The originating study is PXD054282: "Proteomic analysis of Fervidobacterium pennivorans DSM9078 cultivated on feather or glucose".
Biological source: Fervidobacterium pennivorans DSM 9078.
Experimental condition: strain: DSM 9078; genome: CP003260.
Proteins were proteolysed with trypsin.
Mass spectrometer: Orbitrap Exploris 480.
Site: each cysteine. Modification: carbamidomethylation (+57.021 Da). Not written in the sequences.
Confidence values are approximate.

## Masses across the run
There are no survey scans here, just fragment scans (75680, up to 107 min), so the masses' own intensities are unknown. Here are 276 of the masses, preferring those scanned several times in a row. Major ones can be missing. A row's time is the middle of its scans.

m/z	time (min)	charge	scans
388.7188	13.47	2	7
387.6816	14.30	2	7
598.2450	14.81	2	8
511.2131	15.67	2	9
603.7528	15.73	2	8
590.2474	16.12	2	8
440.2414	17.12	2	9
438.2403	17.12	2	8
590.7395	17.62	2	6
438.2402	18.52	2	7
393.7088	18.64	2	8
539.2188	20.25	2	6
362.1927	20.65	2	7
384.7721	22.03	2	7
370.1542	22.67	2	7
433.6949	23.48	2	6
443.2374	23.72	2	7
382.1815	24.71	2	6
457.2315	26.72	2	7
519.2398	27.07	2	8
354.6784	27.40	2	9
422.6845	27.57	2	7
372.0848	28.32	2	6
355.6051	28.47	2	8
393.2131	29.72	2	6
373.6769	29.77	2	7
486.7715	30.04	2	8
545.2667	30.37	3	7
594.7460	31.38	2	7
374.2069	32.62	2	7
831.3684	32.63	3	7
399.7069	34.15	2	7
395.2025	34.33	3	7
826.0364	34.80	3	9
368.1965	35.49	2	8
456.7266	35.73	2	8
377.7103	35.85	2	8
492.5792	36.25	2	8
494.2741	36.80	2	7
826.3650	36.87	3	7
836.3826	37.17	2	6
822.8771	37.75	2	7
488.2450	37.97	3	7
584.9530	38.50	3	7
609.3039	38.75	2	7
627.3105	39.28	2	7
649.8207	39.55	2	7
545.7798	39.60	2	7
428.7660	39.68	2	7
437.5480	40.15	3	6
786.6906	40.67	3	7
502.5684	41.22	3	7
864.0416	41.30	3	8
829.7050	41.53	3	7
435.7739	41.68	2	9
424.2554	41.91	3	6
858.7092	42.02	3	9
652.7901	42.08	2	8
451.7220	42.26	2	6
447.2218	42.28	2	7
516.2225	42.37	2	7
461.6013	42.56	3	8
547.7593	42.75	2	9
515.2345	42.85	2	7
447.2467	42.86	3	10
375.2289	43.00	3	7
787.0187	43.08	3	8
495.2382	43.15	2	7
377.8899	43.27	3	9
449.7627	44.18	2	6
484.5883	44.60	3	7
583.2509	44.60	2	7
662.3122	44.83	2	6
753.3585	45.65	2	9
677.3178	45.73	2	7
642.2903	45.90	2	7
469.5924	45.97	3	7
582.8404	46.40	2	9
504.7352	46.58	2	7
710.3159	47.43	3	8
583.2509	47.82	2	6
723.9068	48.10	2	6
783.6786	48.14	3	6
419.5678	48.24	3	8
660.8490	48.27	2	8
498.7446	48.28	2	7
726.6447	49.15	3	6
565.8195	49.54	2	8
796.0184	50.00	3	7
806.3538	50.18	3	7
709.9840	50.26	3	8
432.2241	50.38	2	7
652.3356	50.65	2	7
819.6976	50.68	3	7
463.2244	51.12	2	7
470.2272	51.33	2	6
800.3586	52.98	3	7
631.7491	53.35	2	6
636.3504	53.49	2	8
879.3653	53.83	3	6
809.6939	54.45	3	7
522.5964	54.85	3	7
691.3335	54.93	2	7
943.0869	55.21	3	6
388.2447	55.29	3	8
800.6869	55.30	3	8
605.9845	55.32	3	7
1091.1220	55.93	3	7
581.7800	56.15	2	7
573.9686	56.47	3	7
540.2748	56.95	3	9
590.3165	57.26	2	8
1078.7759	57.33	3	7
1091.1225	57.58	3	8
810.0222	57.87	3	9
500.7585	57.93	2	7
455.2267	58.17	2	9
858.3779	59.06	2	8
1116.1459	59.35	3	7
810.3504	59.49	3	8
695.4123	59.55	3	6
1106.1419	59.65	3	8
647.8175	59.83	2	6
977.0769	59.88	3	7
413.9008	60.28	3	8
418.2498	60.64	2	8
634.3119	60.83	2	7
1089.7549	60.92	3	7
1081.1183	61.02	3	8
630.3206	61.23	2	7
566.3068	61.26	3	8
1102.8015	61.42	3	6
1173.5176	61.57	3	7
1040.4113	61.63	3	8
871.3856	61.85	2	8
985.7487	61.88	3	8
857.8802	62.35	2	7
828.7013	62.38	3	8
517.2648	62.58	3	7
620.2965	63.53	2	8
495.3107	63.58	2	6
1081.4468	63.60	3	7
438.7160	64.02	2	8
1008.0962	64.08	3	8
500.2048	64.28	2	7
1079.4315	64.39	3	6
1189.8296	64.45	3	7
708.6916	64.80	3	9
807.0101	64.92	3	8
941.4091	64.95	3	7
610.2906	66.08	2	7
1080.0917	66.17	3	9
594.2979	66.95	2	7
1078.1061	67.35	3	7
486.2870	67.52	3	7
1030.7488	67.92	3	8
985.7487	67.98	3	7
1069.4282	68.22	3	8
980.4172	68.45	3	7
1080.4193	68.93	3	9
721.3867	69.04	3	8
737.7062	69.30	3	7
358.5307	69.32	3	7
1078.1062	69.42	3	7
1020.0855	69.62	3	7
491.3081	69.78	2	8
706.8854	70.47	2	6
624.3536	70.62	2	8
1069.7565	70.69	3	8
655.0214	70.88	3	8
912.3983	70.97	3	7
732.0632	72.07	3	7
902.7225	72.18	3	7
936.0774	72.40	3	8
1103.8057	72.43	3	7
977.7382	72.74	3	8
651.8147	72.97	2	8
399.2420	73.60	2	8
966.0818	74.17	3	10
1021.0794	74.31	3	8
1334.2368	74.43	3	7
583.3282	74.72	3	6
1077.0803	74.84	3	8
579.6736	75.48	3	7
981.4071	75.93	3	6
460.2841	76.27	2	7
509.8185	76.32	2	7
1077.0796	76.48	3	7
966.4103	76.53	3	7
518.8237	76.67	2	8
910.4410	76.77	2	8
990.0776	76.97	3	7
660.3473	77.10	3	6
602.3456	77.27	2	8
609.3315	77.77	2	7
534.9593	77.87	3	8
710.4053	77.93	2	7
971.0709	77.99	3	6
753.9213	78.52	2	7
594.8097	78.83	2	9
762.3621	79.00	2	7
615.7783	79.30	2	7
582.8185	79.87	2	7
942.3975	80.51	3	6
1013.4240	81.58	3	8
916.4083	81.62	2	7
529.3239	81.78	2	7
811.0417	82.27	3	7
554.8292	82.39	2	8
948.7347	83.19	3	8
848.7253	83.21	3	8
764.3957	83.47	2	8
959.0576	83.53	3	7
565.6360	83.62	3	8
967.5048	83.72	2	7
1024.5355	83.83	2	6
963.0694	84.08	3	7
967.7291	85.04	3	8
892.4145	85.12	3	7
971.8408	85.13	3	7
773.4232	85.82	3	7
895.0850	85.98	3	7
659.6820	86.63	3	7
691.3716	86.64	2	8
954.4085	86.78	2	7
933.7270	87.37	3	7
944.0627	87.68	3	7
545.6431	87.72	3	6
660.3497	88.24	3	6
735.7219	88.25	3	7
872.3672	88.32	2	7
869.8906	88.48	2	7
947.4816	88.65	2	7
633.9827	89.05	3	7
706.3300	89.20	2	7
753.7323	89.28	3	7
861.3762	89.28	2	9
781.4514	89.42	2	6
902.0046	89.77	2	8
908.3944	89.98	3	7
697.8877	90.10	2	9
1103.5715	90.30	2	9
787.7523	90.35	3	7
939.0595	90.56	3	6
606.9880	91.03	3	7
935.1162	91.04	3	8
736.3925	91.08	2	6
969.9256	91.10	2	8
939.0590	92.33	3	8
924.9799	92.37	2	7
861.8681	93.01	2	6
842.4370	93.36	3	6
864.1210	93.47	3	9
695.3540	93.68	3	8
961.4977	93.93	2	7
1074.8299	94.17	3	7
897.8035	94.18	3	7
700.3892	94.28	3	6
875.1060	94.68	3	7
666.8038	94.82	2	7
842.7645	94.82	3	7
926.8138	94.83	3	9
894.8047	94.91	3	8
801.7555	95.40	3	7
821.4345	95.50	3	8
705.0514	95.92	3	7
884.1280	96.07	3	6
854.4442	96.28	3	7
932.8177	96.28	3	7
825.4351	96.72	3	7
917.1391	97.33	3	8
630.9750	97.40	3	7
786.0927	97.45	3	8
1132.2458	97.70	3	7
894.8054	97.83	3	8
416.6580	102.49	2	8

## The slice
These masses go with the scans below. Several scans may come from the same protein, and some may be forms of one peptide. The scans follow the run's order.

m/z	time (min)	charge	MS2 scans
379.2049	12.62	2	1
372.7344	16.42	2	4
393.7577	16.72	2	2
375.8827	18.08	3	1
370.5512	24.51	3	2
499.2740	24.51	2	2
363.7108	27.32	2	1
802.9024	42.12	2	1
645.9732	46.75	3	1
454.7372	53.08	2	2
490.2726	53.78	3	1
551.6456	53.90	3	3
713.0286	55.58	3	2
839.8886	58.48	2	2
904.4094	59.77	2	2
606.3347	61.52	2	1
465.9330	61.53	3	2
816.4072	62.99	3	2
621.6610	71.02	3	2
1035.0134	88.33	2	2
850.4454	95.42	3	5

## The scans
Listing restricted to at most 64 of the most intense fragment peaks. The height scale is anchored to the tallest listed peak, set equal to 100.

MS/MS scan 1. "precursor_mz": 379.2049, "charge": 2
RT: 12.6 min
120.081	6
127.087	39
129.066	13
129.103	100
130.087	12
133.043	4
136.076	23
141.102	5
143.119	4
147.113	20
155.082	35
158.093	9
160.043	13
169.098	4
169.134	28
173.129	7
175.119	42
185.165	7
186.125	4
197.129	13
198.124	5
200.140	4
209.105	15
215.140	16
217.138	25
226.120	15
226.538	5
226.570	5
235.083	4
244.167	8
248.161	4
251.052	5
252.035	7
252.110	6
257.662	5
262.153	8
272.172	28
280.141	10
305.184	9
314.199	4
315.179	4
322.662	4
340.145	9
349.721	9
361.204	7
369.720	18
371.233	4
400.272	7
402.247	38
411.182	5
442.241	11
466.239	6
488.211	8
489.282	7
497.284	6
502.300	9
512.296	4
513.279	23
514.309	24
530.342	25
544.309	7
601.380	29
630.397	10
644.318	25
Shortlist:
- IMAHASK (highly likely)
Source protein: Dihydrolipoyl dehydrogenase (Ferpe_0825, H9UBP8)
What each peak is: 129.103 = y1-H2O; 130.087 = y1-NH3; 147.113 = y1; 217.138 = a2; 305.184 = y3; 322.662 = y6^2+; 442.241 = y4; 513.279 = y5; 644.318 = y6

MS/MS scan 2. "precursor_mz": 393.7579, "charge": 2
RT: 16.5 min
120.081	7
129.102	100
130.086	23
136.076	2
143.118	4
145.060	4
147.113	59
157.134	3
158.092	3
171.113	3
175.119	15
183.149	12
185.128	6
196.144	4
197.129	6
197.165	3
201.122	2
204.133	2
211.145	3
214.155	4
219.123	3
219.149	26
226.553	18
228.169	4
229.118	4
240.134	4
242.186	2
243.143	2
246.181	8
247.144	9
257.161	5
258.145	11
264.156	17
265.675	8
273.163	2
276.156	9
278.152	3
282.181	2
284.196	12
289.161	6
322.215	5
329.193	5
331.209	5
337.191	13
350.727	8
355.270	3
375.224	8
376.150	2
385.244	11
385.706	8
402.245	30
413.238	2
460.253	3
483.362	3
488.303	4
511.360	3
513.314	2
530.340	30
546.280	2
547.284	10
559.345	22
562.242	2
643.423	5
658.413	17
Shortlist:
- KVALVEK (almost certain)
Source protein: Dihydrolipoyl dehydrogenase (Ferpe_0825, H9UBP8)
What each peak is: 129.102 = y1-H2O; 130.086 = y1-NH3; 147.113 = y1; 211.145 = b2-NH3; 228.169 = b2; 258.145 = y2-H2O; 276.156 = y2; 282.181 = b3-NH3; 284.196 = int. VAL; 375.224 = y3; 385.244 = prec-NH3^2+; 413.238 = int. ALVE; 483.362 = a5; 488.303 = y4; 511.360 = b5; 559.345 = y5; 658.413 = y6

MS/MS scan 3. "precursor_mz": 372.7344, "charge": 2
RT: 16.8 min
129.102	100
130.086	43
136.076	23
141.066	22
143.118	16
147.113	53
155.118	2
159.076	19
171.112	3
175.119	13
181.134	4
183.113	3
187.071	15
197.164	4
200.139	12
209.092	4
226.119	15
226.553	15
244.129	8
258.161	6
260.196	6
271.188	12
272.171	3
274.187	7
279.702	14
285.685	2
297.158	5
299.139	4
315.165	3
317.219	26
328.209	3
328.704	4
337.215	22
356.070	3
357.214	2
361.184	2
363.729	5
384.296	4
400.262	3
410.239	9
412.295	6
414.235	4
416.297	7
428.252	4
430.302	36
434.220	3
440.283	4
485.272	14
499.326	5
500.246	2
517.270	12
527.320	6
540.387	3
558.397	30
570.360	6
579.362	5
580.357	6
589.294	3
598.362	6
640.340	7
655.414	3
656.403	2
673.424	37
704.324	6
Shortlist:
- ADKLGIK (almost certain)
Source protein: Dihydrolipoyl dehydrogenase (Ferpe_0825, H9UBP8)
What each peak is: 129.102 = y1-H2O; 130.086 = y1-NH3; 143.118 = int. LG-CO; 147.113 = y1; 159.076 = a2; 171.112 = int. LG; 187.071 = b2; 244.129 = int. DK; 260.196 = y2; 271.188 = y5-NH3^2+; 279.702 = y5^2+; 297.158 = b3-H2O; 315.165 = b3; 317.219 = y3; 328.209 = y6-H2O^2+; 328.704 = y6-NH3^2+; 337.215 = y6^2+; 357.214 = int. DKL; 363.729 = prec-H2O^2+; 410.239 = b4-H2O; 412.295 = y4-H2O; 414.235 = int. DKLG; 428.252 = b4; 430.302 = y4; 485.272 = b5; 558.397 = y5; 570.360 = a6; 598.362 = b6; 655.414 = y6-H2O; 656.403 = y6-NH3; 673.424 = y6

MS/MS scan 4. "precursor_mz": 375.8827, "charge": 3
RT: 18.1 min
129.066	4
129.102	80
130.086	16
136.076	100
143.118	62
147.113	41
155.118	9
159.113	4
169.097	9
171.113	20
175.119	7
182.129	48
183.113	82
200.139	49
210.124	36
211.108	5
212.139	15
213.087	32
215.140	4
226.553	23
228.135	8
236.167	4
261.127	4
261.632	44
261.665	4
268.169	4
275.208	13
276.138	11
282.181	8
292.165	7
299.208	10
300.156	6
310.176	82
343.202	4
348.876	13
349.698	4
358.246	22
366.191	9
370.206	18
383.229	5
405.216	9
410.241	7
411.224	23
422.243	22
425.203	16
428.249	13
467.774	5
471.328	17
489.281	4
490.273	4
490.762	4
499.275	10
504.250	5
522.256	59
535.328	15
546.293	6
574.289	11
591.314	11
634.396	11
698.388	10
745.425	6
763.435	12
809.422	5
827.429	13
Shortlist:
- KGIEYLM(+15.99)KK (almost certain)
Source protein: Dihydrolipoyl dehydrogenase (Ferpe_0825, H9UBP8)
What each peak is: 129.102 = y1-H2O; 130.086 = y1-NH3; 136.076 = imm(Y); 147.113 = y1; 169.097 = b2-NH3; 236.167 = y4-CH4SO^2+; 268.169 = y4^2+; 275.208 = y2; 282.181 = b3-NH3; 299.208 = b3; 300.156 = int. GIE; 349.698 = y5^2+; 358.246 = y3-CH4SO; 370.206 = prec-NH3^3+; 405.216 = y3-NH3; 410.241 = b4-H2O; 411.224 = b4-NH3; 422.243 = y3; 428.249 = b4; 471.328 = y4-CH4SO; 490.273 = b8^2+; 490.762 = y8-NH3^2+; 499.275 = y8^2+; 535.328 = y4; 574.289 = b5-NH3; 591.314 = b5; 634.396 = y5-CH4SO; 698.388 = y5; 763.435 = y6-CH4SO; 809.422 = y6-H2O; 827.429 = y6

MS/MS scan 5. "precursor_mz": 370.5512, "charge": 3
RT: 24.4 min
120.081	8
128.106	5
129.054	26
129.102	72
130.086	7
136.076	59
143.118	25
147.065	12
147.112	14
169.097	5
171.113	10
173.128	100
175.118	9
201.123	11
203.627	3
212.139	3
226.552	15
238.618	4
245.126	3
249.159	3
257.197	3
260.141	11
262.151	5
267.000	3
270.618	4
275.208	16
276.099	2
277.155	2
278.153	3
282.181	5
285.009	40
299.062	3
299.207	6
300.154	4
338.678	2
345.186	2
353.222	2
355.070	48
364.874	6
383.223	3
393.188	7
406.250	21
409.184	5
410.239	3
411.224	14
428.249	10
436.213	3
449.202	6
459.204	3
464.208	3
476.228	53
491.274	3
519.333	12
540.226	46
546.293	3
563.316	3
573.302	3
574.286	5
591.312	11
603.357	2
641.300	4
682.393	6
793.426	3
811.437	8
Against scan 4, the neutral mass is about 15.99 Da lighter. Shared peaks include scan 4's b3, b4, b5, y1 and y2. Moved by the same mass, divided by the ion's charge: that scan's y3 to 406.250, y4 to 519.333, y5 to 682.393, y6 to 811.437, y8^2+ to 491.274.
Shortlist:
- KGIEYLMKK (almost certain)
Source protein: Dihydrolipoyl dehydrogenase (Ferpe_0825, H9UBP8)
What each peak is: 129.102 = y1-H2O; 130.086 = y1-NH3; 136.076 = imm(Y); 147.112 = y1; 169.097 = b2-NH3; 203.627 = y3^2+; 257.197 = y2-H2O; 275.208 = y2; 282.181 = b3-NH3; 299.207 = b3; 300.154 = int. GIE; 364.874 = prec-NH3^3+; 406.250 = y3; 410.239 = b4-H2O; 411.224 = b4-NH3; 428.249 = b4; 491.274 = y8^2+; 519.333 = y4; 563.316 = a5; 573.302 = b5-H2O; 574.286 = b5-NH3; 591.312 = b5; 682.393 = y5; 793.426 = y6-H2O; 811.437 = y6

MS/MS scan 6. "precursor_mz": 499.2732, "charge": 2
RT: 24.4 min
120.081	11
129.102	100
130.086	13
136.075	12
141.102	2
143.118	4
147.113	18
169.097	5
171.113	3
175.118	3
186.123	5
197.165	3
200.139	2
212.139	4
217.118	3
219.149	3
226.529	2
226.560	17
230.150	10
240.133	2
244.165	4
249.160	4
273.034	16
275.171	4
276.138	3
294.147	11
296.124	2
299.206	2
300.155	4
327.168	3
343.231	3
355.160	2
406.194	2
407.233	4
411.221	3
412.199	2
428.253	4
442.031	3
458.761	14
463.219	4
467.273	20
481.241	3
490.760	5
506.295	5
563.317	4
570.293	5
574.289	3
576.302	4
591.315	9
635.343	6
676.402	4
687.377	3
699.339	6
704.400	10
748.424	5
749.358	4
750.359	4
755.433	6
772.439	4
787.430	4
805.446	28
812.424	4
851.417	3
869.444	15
Against scan 4, this peptide measures about 128.09 Da lighter. Recurring here: scan 4's b3, b4, b5 and y1. Shifted by that mass: scan 4's y3 to 294.147 (y2 here), y4 to 407.233 (y3 here), y5 to 570.293 (y4 here), y6 to 699.339 (y5 here).
Shortlist:
- KGIEYLM(+15.99)K (almost certain)
Source protein: Dihydrolipoyl dehydrogenase (Ferpe_0825, H9UBP8)
What each peak is: 129.102 = y1-H2O; 130.086 = y1-NH3; 136.075 = imm(Y); 147.113 = y1; 169.097 = b2-NH3; 186.123 = b2; 230.150 = y2-CH4SO; 276.138 = y2-H2O; 294.147 = y2; 299.206 = b3; 300.155 = int. GIE; 406.194 = int. IEY; 407.233 = y3; 411.221 = b4-NH3; 428.253 = b4; 463.219 = int. GIEY; 467.273 = prec-CH4SO^2+; 490.760 = prec-NH3^2+; 506.295 = y4-CH4SO; 563.317 = a5; 570.293 = y4; 574.289 = b5-NH3; 591.315 = b5; 635.343 = y5-CH4SO; 676.402 = a6; 687.377 = b6-NH3; 699.339 = y5; 704.400 = b6; 748.424 = y6-CH4SO; 787.430 = b7-CH4SO; 805.446 = y7-CH4SO; 812.424 = y6; 869.444 = y7

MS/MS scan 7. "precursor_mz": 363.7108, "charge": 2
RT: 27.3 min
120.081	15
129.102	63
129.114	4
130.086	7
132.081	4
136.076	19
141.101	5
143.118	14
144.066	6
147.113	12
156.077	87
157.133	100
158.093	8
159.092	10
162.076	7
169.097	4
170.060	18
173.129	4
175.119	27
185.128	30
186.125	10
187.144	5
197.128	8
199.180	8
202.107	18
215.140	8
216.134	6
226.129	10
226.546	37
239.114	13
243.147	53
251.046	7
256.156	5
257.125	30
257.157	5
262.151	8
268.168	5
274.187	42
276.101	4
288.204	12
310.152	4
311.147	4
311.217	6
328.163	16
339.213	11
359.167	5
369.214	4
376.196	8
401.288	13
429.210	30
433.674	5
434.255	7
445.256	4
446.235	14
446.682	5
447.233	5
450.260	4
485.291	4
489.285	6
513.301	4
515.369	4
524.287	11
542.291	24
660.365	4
Shortlist:
- ALLTATH (almost certain)
Source protein: Dihydrolipoyl dehydrogenase (Ferpe_0825, H9UBP8)
What each peak is: 156.077 = y1; 157.133 = a2; 185.128 = b2; 239.114 = y2-H2O; 257.125 = y2; 310.152 = y3-H2O; 328.163 = y3; 429.210 = y4; 524.287 = y5-H2O; 542.291 = y5

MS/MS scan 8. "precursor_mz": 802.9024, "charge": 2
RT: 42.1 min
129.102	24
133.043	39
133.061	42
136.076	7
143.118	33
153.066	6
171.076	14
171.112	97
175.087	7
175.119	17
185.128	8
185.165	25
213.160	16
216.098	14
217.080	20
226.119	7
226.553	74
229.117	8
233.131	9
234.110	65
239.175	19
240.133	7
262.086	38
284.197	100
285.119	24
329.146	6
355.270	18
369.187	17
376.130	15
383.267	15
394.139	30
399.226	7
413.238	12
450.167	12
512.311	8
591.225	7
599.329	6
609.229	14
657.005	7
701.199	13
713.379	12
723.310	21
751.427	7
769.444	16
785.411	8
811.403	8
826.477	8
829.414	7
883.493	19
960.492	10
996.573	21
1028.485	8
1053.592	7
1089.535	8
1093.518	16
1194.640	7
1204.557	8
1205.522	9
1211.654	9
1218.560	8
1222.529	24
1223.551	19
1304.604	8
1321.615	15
Shortlist:
- VALVEKENLGGTCTN (almost certain)
Source protein: Dihydrolipoyl dehydrogenase (Ferpe_0825, H9UBP8)
What each peak is: 133.043 = imm(C(cam)); 133.061 = y1; 143.118 = a2; 171.112 = b2; 185.128 = int. AL; 185.165 = int. LV-CO; 213.160 = int. LV; 216.098 = y2-H2O; 217.080 = y2-NH3; 229.117 = int. VE; 234.110 = y2; 262.086 = int. TC; 284.197 = b3; 355.270 = a4; 376.130 = y3-H2O; 383.267 = b4; 394.139 = y3; 413.238 = int. ALVE; 512.311 = b5; 591.225 = y6-H2O; 609.229 = y6; 751.427 = b7-H2O; 769.444 = b7; 883.493 = b8; 996.573 = b9; 1053.592 = b10; 1194.640 = b12-NH3; 1205.522 = y11-NH3; 1211.654 = b12; 1222.529 = y11; 1321.615 = y12

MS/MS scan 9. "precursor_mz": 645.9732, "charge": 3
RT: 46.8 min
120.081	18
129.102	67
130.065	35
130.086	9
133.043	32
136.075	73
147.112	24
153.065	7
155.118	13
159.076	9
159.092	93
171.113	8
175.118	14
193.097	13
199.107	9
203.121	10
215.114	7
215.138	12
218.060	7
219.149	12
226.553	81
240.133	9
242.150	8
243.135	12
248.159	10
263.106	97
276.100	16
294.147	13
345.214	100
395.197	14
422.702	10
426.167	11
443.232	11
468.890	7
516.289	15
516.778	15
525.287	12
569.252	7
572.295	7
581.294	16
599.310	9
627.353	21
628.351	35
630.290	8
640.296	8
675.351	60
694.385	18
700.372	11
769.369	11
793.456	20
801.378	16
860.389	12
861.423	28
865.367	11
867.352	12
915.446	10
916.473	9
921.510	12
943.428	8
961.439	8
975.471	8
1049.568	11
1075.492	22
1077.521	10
Shortlist:
- KENLGGTCTNWGCIPTK (almost certain)
Source protein: Dihydrolipoyl dehydrogenase (Ferpe_0825, H9UBP8)
What each peak is: 129.102 = y1-H2O; 130.086 = y1-NH3; 133.043 = imm(C(cam)); 147.112 = y1; 159.092 = imm(W); 240.133 = b2-H2O; 248.159 = y2; 345.214 = y3; 422.702 = y7-NH3^2+; 581.294 = b6-H2O; 599.310 = b6; 640.296 = prec-NH3^3+; 675.351 = y6; 700.372 = b7; 860.389 = b8; 861.423 = y7; 943.428 = b9-H2O; 961.439 = b9; 975.471 = y8; 1075.492 = b10

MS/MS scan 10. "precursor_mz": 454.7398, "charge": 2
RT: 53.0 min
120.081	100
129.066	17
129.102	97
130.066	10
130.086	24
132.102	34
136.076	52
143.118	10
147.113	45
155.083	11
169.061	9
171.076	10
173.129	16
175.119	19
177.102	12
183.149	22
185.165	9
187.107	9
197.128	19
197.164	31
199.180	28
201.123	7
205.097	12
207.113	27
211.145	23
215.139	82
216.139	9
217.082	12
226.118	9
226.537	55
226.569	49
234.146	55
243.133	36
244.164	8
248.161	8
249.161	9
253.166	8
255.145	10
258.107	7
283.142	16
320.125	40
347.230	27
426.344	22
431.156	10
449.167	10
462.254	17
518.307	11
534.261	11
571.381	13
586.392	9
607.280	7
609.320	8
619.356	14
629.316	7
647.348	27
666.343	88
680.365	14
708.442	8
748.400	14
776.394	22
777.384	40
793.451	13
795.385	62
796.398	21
Shortlist:
- IEGFDLSK (almost certain)
Source protein: Dihydrolipoyl dehydrogenase (Ferpe_0825, H9UBP8)
What each peak is: 120.081 = imm(F); 129.102 = y1-H2O; 130.086 = y1-NH3; 147.113 = y1; 215.139 = a2; 234.146 = y2; 243.133 = b2; 320.125 = int. GFD; 347.230 = y3; 449.167 = int. EGFD; 462.254 = y4; 609.320 = y5; 666.343 = y6; 777.384 = y7-H2O; 795.385 = y7

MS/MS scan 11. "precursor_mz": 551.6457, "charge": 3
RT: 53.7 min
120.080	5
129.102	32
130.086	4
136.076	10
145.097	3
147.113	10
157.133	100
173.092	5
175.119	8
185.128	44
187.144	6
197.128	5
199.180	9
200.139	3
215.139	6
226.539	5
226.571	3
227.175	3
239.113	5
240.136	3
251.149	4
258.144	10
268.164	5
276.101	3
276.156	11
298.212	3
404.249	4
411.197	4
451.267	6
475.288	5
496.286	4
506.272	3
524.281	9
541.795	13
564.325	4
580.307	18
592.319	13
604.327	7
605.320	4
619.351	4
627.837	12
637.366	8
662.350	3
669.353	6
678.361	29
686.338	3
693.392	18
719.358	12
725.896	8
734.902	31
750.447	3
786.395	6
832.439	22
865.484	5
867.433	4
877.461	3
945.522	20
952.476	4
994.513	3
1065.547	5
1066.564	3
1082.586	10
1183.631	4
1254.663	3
Relative to scan 7, this peptide measures about 926.51 Da heavier. Shared peaks include that scan's b2. Moved by the same mass: scan 7's y1 to 1082.586 (y9 here), y2 to 1183.631 (y10 here), y3 to 1254.663 (y11 here).
Shortlist:
- ALLTATHLLDEAKEK (almost certain)
Source protein: Dihydrolipoyl dehydrogenase (Ferpe_0825, H9UBP8)
What each peak is: 129.102 = y1-H2O; 130.086 = y1-NH3; 145.097 = int. TA-CO; 147.113 = y1; 157.133 = a2; 173.092 = int. TA; 185.128 = b2; 187.144 = int. LT-CO; 197.128 = int. LT-H2O; 199.180 = int. LL-CO; 200.139 = int. AK; 215.139 = int. LT; 227.175 = int. LL; 239.113 = int. TH; 251.149 = int. HL; 258.144 = y2-H2O; 276.156 = y2; 298.212 = b3; 404.249 = y3; 411.197 = int. TATH; 475.288 = y4; 541.795 = y9^2+; 592.319 = y10^2+; 604.327 = y5; 627.837 = y11^2+; 669.353 = y12-H2O^2+; 678.361 = y12^2+; 719.358 = y6; 725.896 = y13-H2O^2+; 734.902 = y13^2+; 832.439 = y7; 945.522 = y8; 1065.547 = y9-NH3; 1082.586 = y9; 1183.631 = y10; 1254.663 = y11

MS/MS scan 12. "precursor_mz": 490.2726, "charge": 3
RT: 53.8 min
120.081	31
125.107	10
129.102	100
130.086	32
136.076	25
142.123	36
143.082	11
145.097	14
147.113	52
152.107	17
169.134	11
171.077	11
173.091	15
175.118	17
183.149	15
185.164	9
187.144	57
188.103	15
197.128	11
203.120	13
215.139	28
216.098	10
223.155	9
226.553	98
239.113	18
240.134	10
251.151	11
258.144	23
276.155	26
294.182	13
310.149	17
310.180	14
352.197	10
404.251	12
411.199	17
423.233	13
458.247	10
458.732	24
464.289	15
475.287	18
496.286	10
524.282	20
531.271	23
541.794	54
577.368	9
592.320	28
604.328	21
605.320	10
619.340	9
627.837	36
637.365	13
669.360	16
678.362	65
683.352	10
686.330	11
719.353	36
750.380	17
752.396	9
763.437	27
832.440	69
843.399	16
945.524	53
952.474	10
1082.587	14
Against scan 11, the neutral mass is about 184.12 Da lighter. Shared peaks include scan 11's y6, y7, y8, y9, y9^2+, y10^2+, y11^2+ and y12^2+.
Shortlist:
- LTATHLLDEAKEK (almost certain)
Source protein: Dihydrolipoyl dehydrogenase (Ferpe_0825, H9UBP8)
What each peak is: 129.102 = y1-H2O; 130.086 = y1-NH3; 145.097 = int. TA-CO; 147.113 = y1; 173.091 = int. TA; 187.144 = a2; 197.128 = b2-H2O; 215.139 = b2; 223.155 = int. HL-CO; 239.113 = int. TH; 251.151 = int. HL; 258.144 = y2-H2O; 276.155 = y2; 310.149 = int. ATH; 310.180 = b6-H2O^2+; 352.197 = int. THL; 404.251 = y3; 411.199 = int. TATH; 423.233 = int. ATHL; 475.287 = y4; 496.286 = a5; 524.282 = b5; 541.794 = y9^2+; 592.320 = y10^2+; 604.328 = y5; 627.837 = y11^2+; 637.365 = b6; 669.360 = y12-H2O^2+; 678.362 = y12^2+; 719.353 = y6; 832.440 = y7; 945.524 = y8; 1082.587 = y9

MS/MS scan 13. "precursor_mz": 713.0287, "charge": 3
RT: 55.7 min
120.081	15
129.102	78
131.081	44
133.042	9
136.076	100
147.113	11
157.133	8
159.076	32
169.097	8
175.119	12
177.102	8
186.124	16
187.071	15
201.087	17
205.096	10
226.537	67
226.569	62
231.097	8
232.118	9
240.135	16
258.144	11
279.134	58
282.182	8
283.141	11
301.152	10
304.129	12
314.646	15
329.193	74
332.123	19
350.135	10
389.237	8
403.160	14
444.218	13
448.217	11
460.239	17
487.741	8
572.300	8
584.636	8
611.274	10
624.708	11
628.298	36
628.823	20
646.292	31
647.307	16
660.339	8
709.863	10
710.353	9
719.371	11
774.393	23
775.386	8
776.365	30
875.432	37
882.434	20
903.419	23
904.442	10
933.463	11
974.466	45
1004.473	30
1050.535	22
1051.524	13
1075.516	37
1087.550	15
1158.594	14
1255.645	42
Shortlist: not identified

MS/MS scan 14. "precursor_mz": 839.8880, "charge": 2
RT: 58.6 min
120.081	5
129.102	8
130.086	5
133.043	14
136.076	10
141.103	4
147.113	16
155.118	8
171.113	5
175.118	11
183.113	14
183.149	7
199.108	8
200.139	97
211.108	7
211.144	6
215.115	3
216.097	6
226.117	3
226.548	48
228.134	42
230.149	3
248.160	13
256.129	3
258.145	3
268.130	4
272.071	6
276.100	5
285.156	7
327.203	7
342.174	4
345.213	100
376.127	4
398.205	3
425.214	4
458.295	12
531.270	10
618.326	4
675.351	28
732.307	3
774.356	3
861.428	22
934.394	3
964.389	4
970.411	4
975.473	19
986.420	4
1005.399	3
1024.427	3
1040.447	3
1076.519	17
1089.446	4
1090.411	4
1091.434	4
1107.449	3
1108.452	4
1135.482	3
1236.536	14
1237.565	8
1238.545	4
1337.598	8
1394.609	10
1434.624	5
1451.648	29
Relative to scan 9, this peptide measures about 257.14 Da lighter. Recurring here: that scan's y1, y2, y3, y6, y7 and y8. Shifted by that mass: that scan's b6 to 342.174 (b4 here).
Shortlist:
- NLGGTCTNWGCIPTK (almost certain)
Source protein: Dihydrolipoyl dehydrogenase (Ferpe_0825, H9UBP8)
What each peak is: 129.102 = y1-H2O; 130.086 = y1-NH3; 133.043 = imm(C(cam)); 147.113 = y1; 171.113 = int. LG; 183.149 = int. IP-CO; 199.108 = int. PT; 200.139 = a2; 211.108 = b2-NH3; 211.144 = int. IP; 216.097 = int. TN; 228.134 = b2; 230.149 = y2-H2O; 248.160 = y2; 268.130 = b3-NH3; 285.156 = b3; 327.203 = y3-H2O; 342.174 = b4; 345.213 = y3; 376.127 = int. CTN; 425.214 = b5-H2O; 458.295 = y4; 618.326 = y5; 675.351 = y6; 774.356 = y14-NH3^2+; 861.428 = y7; 975.473 = y8; 986.420 = b9-H2O; 1076.519 = y9; 1236.536 = y10; 1337.598 = y11; 1394.609 = y12; 1434.624 = y13-NH3; 1451.648 = y13

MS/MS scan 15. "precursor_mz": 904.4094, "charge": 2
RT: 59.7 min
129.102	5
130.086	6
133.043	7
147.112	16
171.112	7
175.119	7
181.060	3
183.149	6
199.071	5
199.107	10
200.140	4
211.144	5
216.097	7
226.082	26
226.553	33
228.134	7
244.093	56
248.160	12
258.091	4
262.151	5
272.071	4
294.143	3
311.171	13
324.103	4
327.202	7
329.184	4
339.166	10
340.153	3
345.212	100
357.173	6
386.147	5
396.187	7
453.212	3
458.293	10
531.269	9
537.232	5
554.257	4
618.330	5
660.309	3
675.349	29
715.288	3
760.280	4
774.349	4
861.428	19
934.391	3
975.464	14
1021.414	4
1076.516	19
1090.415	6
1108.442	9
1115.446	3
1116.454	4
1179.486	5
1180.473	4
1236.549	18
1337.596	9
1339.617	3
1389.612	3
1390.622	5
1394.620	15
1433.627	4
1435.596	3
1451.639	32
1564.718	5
Compared with scan 9, the neutral mass is about 128.09 Da lighter. The peaks in common include scan 9's y1, y2, y3, y6, y7 and y8.
Shortlist:
- ENLGGTCTNWGCIPTK (almost certain)
Source protein: Dihydrolipoyl dehydrogenase (Ferpe_0825, H9UBP8)
What each peak is: 129.102 = y1-H2O; 130.086 = y1-NH3; 133.043 = imm(C(cam)); 147.112 = y1; 171.112 = int. LG; 183.149 = int. IP-CO; 199.107 = int. PT; 200.140 = int. NL-CO; 211.144 = int. IP; 216.097 = a2; 226.082 = b2-H2O; 228.134 = int. NL; 244.093 = b2; 248.160 = y2; 327.202 = y3-H2O; 329.184 = a3; 339.166 = b3-H2O; 340.153 = b3-NH3; 345.212 = y3; 357.173 = b3; 396.187 = b4-H2O; 453.212 = b5-H2O; 458.293 = y4; 554.257 = b6-H2O; 618.330 = y5; 675.349 = y6; 774.349 = y14-NH3^2+; 861.428 = y7; 975.464 = y8; 1076.516 = y9; 1115.446 = b10-H2O; 1116.454 = b10-H2O isotope; 1236.549 = y10; 1337.596 = y11; 1394.620 = y12; 1433.627 = y13-H2O; 1451.639 = y13; 1564.718 = y14

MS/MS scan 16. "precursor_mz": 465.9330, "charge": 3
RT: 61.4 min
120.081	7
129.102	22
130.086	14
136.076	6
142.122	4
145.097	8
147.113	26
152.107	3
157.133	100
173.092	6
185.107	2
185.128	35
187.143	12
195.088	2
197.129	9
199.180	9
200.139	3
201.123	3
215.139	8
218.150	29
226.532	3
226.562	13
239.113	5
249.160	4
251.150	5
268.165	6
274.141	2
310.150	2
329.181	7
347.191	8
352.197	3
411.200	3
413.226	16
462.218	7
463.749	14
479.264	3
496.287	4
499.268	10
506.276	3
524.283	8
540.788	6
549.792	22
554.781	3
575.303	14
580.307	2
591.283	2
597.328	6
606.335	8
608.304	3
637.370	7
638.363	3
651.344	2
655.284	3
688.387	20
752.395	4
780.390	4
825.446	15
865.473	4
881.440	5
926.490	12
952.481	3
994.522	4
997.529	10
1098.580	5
Against scan 11, this peptide measures about 257.14 Da lighter. The peaks in common include that scan's b2 and y1. Moved by the same mass: that scan's y4 to 218.150 (y2 here), y5 to 347.191 (y3 here), y6 to 462.218 (y4 here), y7 to 575.303 (y5 here), y8 to 688.387 (y6 here).
Shortlist:
- ALLTATHLLDEAK (almost certain)
Source protein: Dihydrolipoyl dehydrogenase (Ferpe_0825, H9UBP8)
What each peak is: 129.102 = y1-H2O; 130.086 = y1-NH3; 145.097 = int. TA-CO; 147.113 = y1; 157.133 = a2; 173.092 = int. TA; 185.128 = b2; 187.143 = int. LT-CO; 197.129 = int. LT-H2O; 200.139 = y2-H2O; 201.123 = y2-NH3; 215.139 = int. LT; 218.150 = y2; 239.113 = int. TH; 251.150 = int. HL; 274.141 = int. TAT; 310.150 = int. ATH; 329.181 = y3-H2O; 347.191 = y3; 352.197 = int. THL; 411.200 = int. TATH; 413.226 = y7^2+; 462.218 = y4; 463.749 = y8^2+; 479.264 = int. HLLD; 499.268 = y9^2+; 540.788 = y10-H2O^2+; 549.792 = y10^2+; 575.303 = y5; 597.328 = y11-H2O^2+; 606.335 = y11^2+; 688.387 = y6; 825.446 = y7; 926.490 = y8; 997.529 = y9; 1098.580 = y10

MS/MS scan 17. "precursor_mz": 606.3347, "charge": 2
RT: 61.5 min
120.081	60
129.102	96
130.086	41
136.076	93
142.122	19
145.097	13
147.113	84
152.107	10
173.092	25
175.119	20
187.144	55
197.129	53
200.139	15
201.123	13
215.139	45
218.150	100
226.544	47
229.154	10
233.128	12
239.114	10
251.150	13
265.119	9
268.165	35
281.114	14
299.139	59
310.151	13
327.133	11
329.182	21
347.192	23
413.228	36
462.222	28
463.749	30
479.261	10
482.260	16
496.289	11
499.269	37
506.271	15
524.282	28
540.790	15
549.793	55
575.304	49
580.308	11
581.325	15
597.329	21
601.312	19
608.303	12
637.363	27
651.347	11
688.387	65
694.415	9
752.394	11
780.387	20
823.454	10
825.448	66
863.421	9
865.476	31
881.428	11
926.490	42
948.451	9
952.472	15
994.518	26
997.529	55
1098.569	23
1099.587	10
Against scan 16, the neutral mass is about 184.12 Da lighter. Shared peaks include scan 16's y7, y7^2+, y8, y8^2+, y9, y9^2+, y10 and y10^2+.
Shortlist:
- LTATHLLDEAK (almost certain)
Source protein: Dihydrolipoyl dehydrogenase (Ferpe_0825, H9UBP8)
What each peak is: 129.102 = y1-H2O; 130.086 = y1-NH3; 145.097 = int. TA-CO; 147.113 = y1; 173.092 = int. TA; 187.144 = a2; 197.129 = b2-H2O; 200.139 = y2-H2O; 201.123 = y2-NH3; 215.139 = b2; 218.150 = y2; 239.114 = int. TH; 251.150 = int. HL; 268.165 = b3-H2O; 310.151 = int. ATH; 329.182 = y3-H2O; 347.192 = y3; 413.228 = y7^2+; 462.222 = y4; 463.749 = y8^2+; 479.261 = int. HLLD; 496.289 = a5; 499.269 = y9^2+; 506.271 = b5-H2O; 524.282 = b5; 540.790 = y10-H2O^2+; 549.793 = y10^2+; 575.304 = y5; 597.329 = prec-H2O^2+; 637.363 = b6; 688.387 = y6; 825.448 = y7; 865.476 = b8; 926.490 = y8; 994.518 = b9; 997.529 = y9; 1098.569 = y10

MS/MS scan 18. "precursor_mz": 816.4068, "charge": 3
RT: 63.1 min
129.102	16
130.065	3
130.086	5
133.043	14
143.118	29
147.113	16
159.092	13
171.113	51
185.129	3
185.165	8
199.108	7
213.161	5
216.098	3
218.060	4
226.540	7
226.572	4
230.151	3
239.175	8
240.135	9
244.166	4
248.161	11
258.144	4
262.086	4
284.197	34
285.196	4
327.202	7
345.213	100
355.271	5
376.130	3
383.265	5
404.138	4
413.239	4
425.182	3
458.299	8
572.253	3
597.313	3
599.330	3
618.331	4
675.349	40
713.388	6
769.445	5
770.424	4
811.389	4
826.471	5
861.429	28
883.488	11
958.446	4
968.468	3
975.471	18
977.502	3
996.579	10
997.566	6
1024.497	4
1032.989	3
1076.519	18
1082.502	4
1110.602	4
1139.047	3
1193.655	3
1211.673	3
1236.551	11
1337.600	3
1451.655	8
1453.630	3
Against scan 9, this peptide measures about 511.30 Da heavier. Recurring here: scan 9's y1, y2, y3, y6, y7 and y8. Moved by the same mass: that scan's b7 to 1211.673 (b12 here).
Shortlist:
- VALVEKENLGGTCTNWGCIPTK (almost certain)
Source protein: Dihydrolipoyl dehydrogenase (Ferpe_0825, H9UBP8)
What each peak is: 129.102 = y1-H2O; 130.086 = y1-NH3; 133.043 = imm(C(cam)); 143.118 = a2; 147.113 = y1; 159.092 = imm(W); 171.113 = b2; 185.129 = int. AL; 185.165 = int. LV-CO; 199.108 = int. PT; 213.161 = int. LV; 216.098 = int. TN; 218.060 = int. GC; 230.151 = y2-H2O; 240.135 = int. EK-H2O; 248.161 = y2; 258.144 = int. EK; 262.086 = int. TC; 284.197 = b3; 327.202 = y3-H2O; 345.213 = y3; 355.271 = a4; 376.130 = int. CTN; 383.265 = b4; 404.138 = int. WGC; 413.239 = int. ALVE; 458.299 = y4; 618.331 = y5; 675.349 = y6; 769.445 = b7; 861.429 = y7; 883.488 = b8; 958.446 = y8-NH3; 975.471 = y8; 996.579 = b9; 1076.519 = y9; 1082.502 = y19^2+; 1139.047 = y20^2+; 1193.655 = b12-H2O; 1211.673 = b12; 1236.551 = y10; 1337.600 = y11

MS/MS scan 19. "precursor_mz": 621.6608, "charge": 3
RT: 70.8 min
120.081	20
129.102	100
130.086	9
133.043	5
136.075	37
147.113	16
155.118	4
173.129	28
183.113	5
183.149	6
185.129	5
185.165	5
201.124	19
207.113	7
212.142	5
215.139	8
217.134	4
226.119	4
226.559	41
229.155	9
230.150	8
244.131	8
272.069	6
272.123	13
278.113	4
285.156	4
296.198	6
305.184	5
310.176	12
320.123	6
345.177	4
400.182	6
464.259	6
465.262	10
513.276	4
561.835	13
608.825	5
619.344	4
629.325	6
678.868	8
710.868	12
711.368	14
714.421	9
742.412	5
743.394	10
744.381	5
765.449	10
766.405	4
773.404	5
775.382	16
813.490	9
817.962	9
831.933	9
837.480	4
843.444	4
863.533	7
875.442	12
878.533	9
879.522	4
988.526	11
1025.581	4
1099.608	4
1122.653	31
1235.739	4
Against scan 1, the neutral mass is about 1105.57 Da heavier. The peaks in common include scan 1's y1, y3 and y5.
Shortlist:
- LSIEGFDLSKIM(+15.99)AHASK (almost certain)
Source protein: Dihydrolipoyl dehydrogenase (Ferpe_0825, H9UBP8)
What each peak is: 120.081 = imm(F); 129.102 = y1-H2O; 130.086 = y1-NH3; 147.113 = y1; 173.129 = a2; 183.113 = b2-H2O; 201.124 = b2; 296.198 = b3-H2O; 305.184 = y3; 320.123 = int. GFD; 513.276 = y5; 608.825 = y11^2+; 629.325 = b6-H2O; 678.868 = y13-CH4SO^2+; 710.868 = y13^2+; 711.368 = b13^2+; 743.394 = y14-CH4SO^2+; 773.404 = y7; 775.382 = y14^2+; 831.933 = y15^2+; 875.442 = b8; 988.526 = y9
Looks chimeric with: TKDGVQLPFLKEVVYK, charge 3, m/z 622.02; its peaks: 230.150 = b2; 310.176 = y2; 345.177 = b3; 742.412 = b7; 765.449 = y6; 878.533 = y7; 1122.653 = y9; 1235.739 = y10

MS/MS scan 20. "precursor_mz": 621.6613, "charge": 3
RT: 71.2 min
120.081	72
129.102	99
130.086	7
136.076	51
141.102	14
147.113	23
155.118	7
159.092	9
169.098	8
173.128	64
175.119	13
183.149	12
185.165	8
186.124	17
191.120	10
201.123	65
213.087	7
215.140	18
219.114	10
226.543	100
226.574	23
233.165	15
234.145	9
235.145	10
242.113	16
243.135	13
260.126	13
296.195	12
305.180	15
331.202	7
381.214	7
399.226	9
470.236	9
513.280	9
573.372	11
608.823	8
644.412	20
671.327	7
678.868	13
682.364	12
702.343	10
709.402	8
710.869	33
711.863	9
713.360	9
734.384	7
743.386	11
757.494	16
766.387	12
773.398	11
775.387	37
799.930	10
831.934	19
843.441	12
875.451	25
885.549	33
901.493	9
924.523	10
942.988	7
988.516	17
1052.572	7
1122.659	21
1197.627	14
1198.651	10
Same precursor as scan 19 and at about the same time. Recurring here: that scan's y3, y5, y7, y9, y11^2+, y13^2+, y14^2+ and y15^2+.
Shortlist:
- LSIEGFDLSKIM(+15.99)AHASK (almost certain)
Source protein: Dihydrolipoyl dehydrogenase (Ferpe_0825, H9UBP8)
What each peak is: 120.081 = imm(F); 129.102 = y1-H2O; 130.086 = y1-NH3; 147.113 = y1; 173.128 = a2; 201.123 = b2; 234.145 = y2; 296.195 = b3-H2O; 305.180 = y3; 513.280 = y5; 608.823 = y11^2+; 678.868 = y13-CH4SO^2+; 682.364 = y12^2+; 702.343 = y13-NH3^2+; 709.402 = y7-CH4SO; 710.869 = y13^2+; 743.386 = y14-CH4SO^2+; 766.387 = y14-H2O^2+; 773.398 = y7; 775.387 = y14^2+; 799.930 = y15-CH4SO^2+; 831.934 = y15^2+; 875.451 = b8; 901.493 = y8; 924.523 = y9-CH4SO; 988.516 = y9

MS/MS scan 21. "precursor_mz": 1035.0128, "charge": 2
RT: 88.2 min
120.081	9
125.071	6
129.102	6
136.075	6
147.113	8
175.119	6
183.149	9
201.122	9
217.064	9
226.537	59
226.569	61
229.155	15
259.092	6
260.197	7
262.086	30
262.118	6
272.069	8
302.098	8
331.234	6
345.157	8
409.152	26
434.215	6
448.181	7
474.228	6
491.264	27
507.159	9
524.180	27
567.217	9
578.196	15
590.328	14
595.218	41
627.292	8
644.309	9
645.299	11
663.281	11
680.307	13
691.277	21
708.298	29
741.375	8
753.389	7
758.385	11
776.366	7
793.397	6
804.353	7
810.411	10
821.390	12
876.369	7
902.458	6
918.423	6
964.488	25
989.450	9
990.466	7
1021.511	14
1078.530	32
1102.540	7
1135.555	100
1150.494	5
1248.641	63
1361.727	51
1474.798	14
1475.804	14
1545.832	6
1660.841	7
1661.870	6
Shortlist:
- M(+15.99)NFDAIIIGGGPGGYVCAIK (almost certain)
Source protein: Dihydrolipoyl dehydrogenase (Ferpe_0825, H9UBP8)
What each peak is: 120.081 = imm(F); 129.102 = y1-H2O; 136.075 = imm(Y); 147.113 = y1; 260.197 = y2; 262.086 = b2; 262.118 = int. NF; 331.234 = y3; 345.157 = b3-CH4SO; 409.152 = b3; 448.181 = int. NFDA; 491.264 = y4; 507.159 = b4-NH3; 524.180 = b4; 578.196 = b5-NH3; 590.328 = y5; 595.218 = b5; 680.307 = a6; 691.277 = b6-NH3; 708.298 = b6; 753.389 = y6; 793.397 = y7-NH3; 804.353 = b7-NH3; 810.411 = y7; 821.390 = b7; 964.488 = y9; 1021.511 = y10; 1078.530 = y11; 1135.555 = y12; 1248.641 = y13; 1361.727 = y14; 1474.798 = y15; 1475.804 = y15 isotope; 1545.832 = y16; 1660.841 = y17

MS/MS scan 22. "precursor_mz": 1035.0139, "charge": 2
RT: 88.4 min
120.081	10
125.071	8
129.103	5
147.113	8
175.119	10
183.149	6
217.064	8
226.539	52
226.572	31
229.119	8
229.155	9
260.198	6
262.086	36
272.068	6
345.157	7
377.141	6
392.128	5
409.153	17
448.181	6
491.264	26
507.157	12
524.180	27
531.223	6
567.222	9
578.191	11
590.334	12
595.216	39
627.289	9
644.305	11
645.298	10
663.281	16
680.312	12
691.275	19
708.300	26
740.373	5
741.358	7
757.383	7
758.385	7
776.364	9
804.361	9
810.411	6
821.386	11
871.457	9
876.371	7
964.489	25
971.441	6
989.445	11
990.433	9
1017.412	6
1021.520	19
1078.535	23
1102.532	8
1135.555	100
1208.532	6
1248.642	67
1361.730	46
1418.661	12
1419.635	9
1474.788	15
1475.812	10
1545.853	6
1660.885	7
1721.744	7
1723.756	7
Same precursor as scan 21 and at about the same time. The peaks in common include scan 21's y9, y10, y11, y12, y13, y14, y15 and y16.
Shortlist:
- M(+15.99)NFDAIIIGGGPGGYVCAIK (almost certain)
Source protein: Dihydrolipoyl dehydrogenase (Ferpe_0825, H9UBP8)
What each peak is: 120.081 = imm(F); 129.103 = y1-H2O; 147.113 = y1; 260.198 = y2; 262.086 = b2; 345.157 = b3-CH4SO; 392.128 = b3-NH3; 409.153 = b3; 448.181 = int. NFDA; 491.264 = y4; 507.157 = b4-NH3; 524.180 = b4; 531.223 = b5-CH4SO; 567.222 = a5; 578.191 = b5-NH3; 590.334 = y5; 595.216 = b5; 644.305 = b6-CH4SO; 680.312 = a6; 691.275 = b6-NH3; 708.300 = b6; 757.383 = b7-CH4SO; 804.361 = b7-NH3; 810.411 = y7; 821.386 = b7; 964.489 = y9; 1021.520 = y10; 1078.535 = y11; 1135.555 = y12; 1248.642 = y13; 1361.730 = y14; 1474.788 = y15; 1545.853 = y16; 1660.885 = y17; 1721.744 = b17-NH3

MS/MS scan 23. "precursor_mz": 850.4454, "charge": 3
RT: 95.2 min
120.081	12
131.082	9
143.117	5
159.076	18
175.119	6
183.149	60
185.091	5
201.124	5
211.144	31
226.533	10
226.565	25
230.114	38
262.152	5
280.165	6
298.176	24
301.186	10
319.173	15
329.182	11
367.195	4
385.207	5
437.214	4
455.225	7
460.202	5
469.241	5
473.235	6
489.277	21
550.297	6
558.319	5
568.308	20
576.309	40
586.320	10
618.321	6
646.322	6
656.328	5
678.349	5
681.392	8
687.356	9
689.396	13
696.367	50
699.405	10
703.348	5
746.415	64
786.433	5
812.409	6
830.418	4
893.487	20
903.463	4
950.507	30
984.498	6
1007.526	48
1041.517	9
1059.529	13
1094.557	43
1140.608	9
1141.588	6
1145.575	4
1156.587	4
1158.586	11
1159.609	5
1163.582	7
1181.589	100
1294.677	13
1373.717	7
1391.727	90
Shortlist: none found

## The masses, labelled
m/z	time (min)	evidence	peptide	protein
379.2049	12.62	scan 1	IMAHASK	Dihydrolipoyl dehydrogenase (H9UBP8)
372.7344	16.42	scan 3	ADKLGIK	Dihydrolipoyl dehydrogenase (H9UBP8)
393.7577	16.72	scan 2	KVALVEK	Dihydrolipoyl dehydrogenase (H9UBP8)
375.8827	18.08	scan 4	KGIEYLM(+15.99)KK	Dihydrolipoyl dehydrogenase (H9UBP8)
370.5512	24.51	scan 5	KGIEYLMKK	Dihydrolipoyl dehydrogenase (H9UBP8)
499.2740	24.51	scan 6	KGIEYLM(+15.99)K	Dihydrolipoyl dehydrogenase (H9UBP8)
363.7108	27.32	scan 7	ALLTATH	Dihydrolipoyl dehydrogenase (H9UBP8)
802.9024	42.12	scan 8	VALVEKENLGGTCTN	Dihydrolipoyl dehydrogenase (H9UBP8)
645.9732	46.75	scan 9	KENLGGTCTNWGCIPTK	Dihydrolipoyl dehydrogenase (H9UBP8)
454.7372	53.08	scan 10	IEGFDLSK	Dihydrolipoyl dehydrogenase (H9UBP8)
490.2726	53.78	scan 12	LTATHLLDEAKEK	Dihydrolipoyl dehydrogenase (H9UBP8)
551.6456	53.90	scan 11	ALLTATHLLDEAKEK	Dihydrolipoyl dehydrogenase (H9UBP8)
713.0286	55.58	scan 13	unknown	-
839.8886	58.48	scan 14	NLGGTCTNWGCIPTK	Dihydrolipoyl dehydrogenase (H9UBP8)
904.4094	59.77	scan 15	ENLGGTCTNWGCIPTK	Dihydrolipoyl dehydrogenase (H9UBP8)
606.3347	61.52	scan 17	LTATHLLDEAK	Dihydrolipoyl dehydrogenase (H9UBP8)
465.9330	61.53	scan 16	ALLTATHLLDEAK	Dihydrolipoyl dehydrogenase (H9UBP8)
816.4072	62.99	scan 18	VALVEKENLGGTCTNWGCIPTK	Dihydrolipoyl dehydrogenase (H9UBP8)
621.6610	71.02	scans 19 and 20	LSIEGFDLSKIM(+15.99)AHASK	Dihydrolipoyl dehydrogenase (H9UBP8)
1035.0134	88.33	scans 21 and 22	M(+15.99)NFDAIIIGGGPGGYVCAIK	Dihydrolipoyl dehydrogenase (H9UBP8)
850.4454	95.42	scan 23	unknown	-

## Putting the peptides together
- Scans 1, 2, 3, 4, 5, 6, 7, 8, 9, 10, 11, 12, 14, 15, 16, 17, 18, 19, 20, 21 and 22: 18 peptides of Dihydrolipoyl dehydrogenase (Ferpe_0825, H9UBP8). These scans cover residues 1-20, 27-88 and 95-103 of its 455 residues.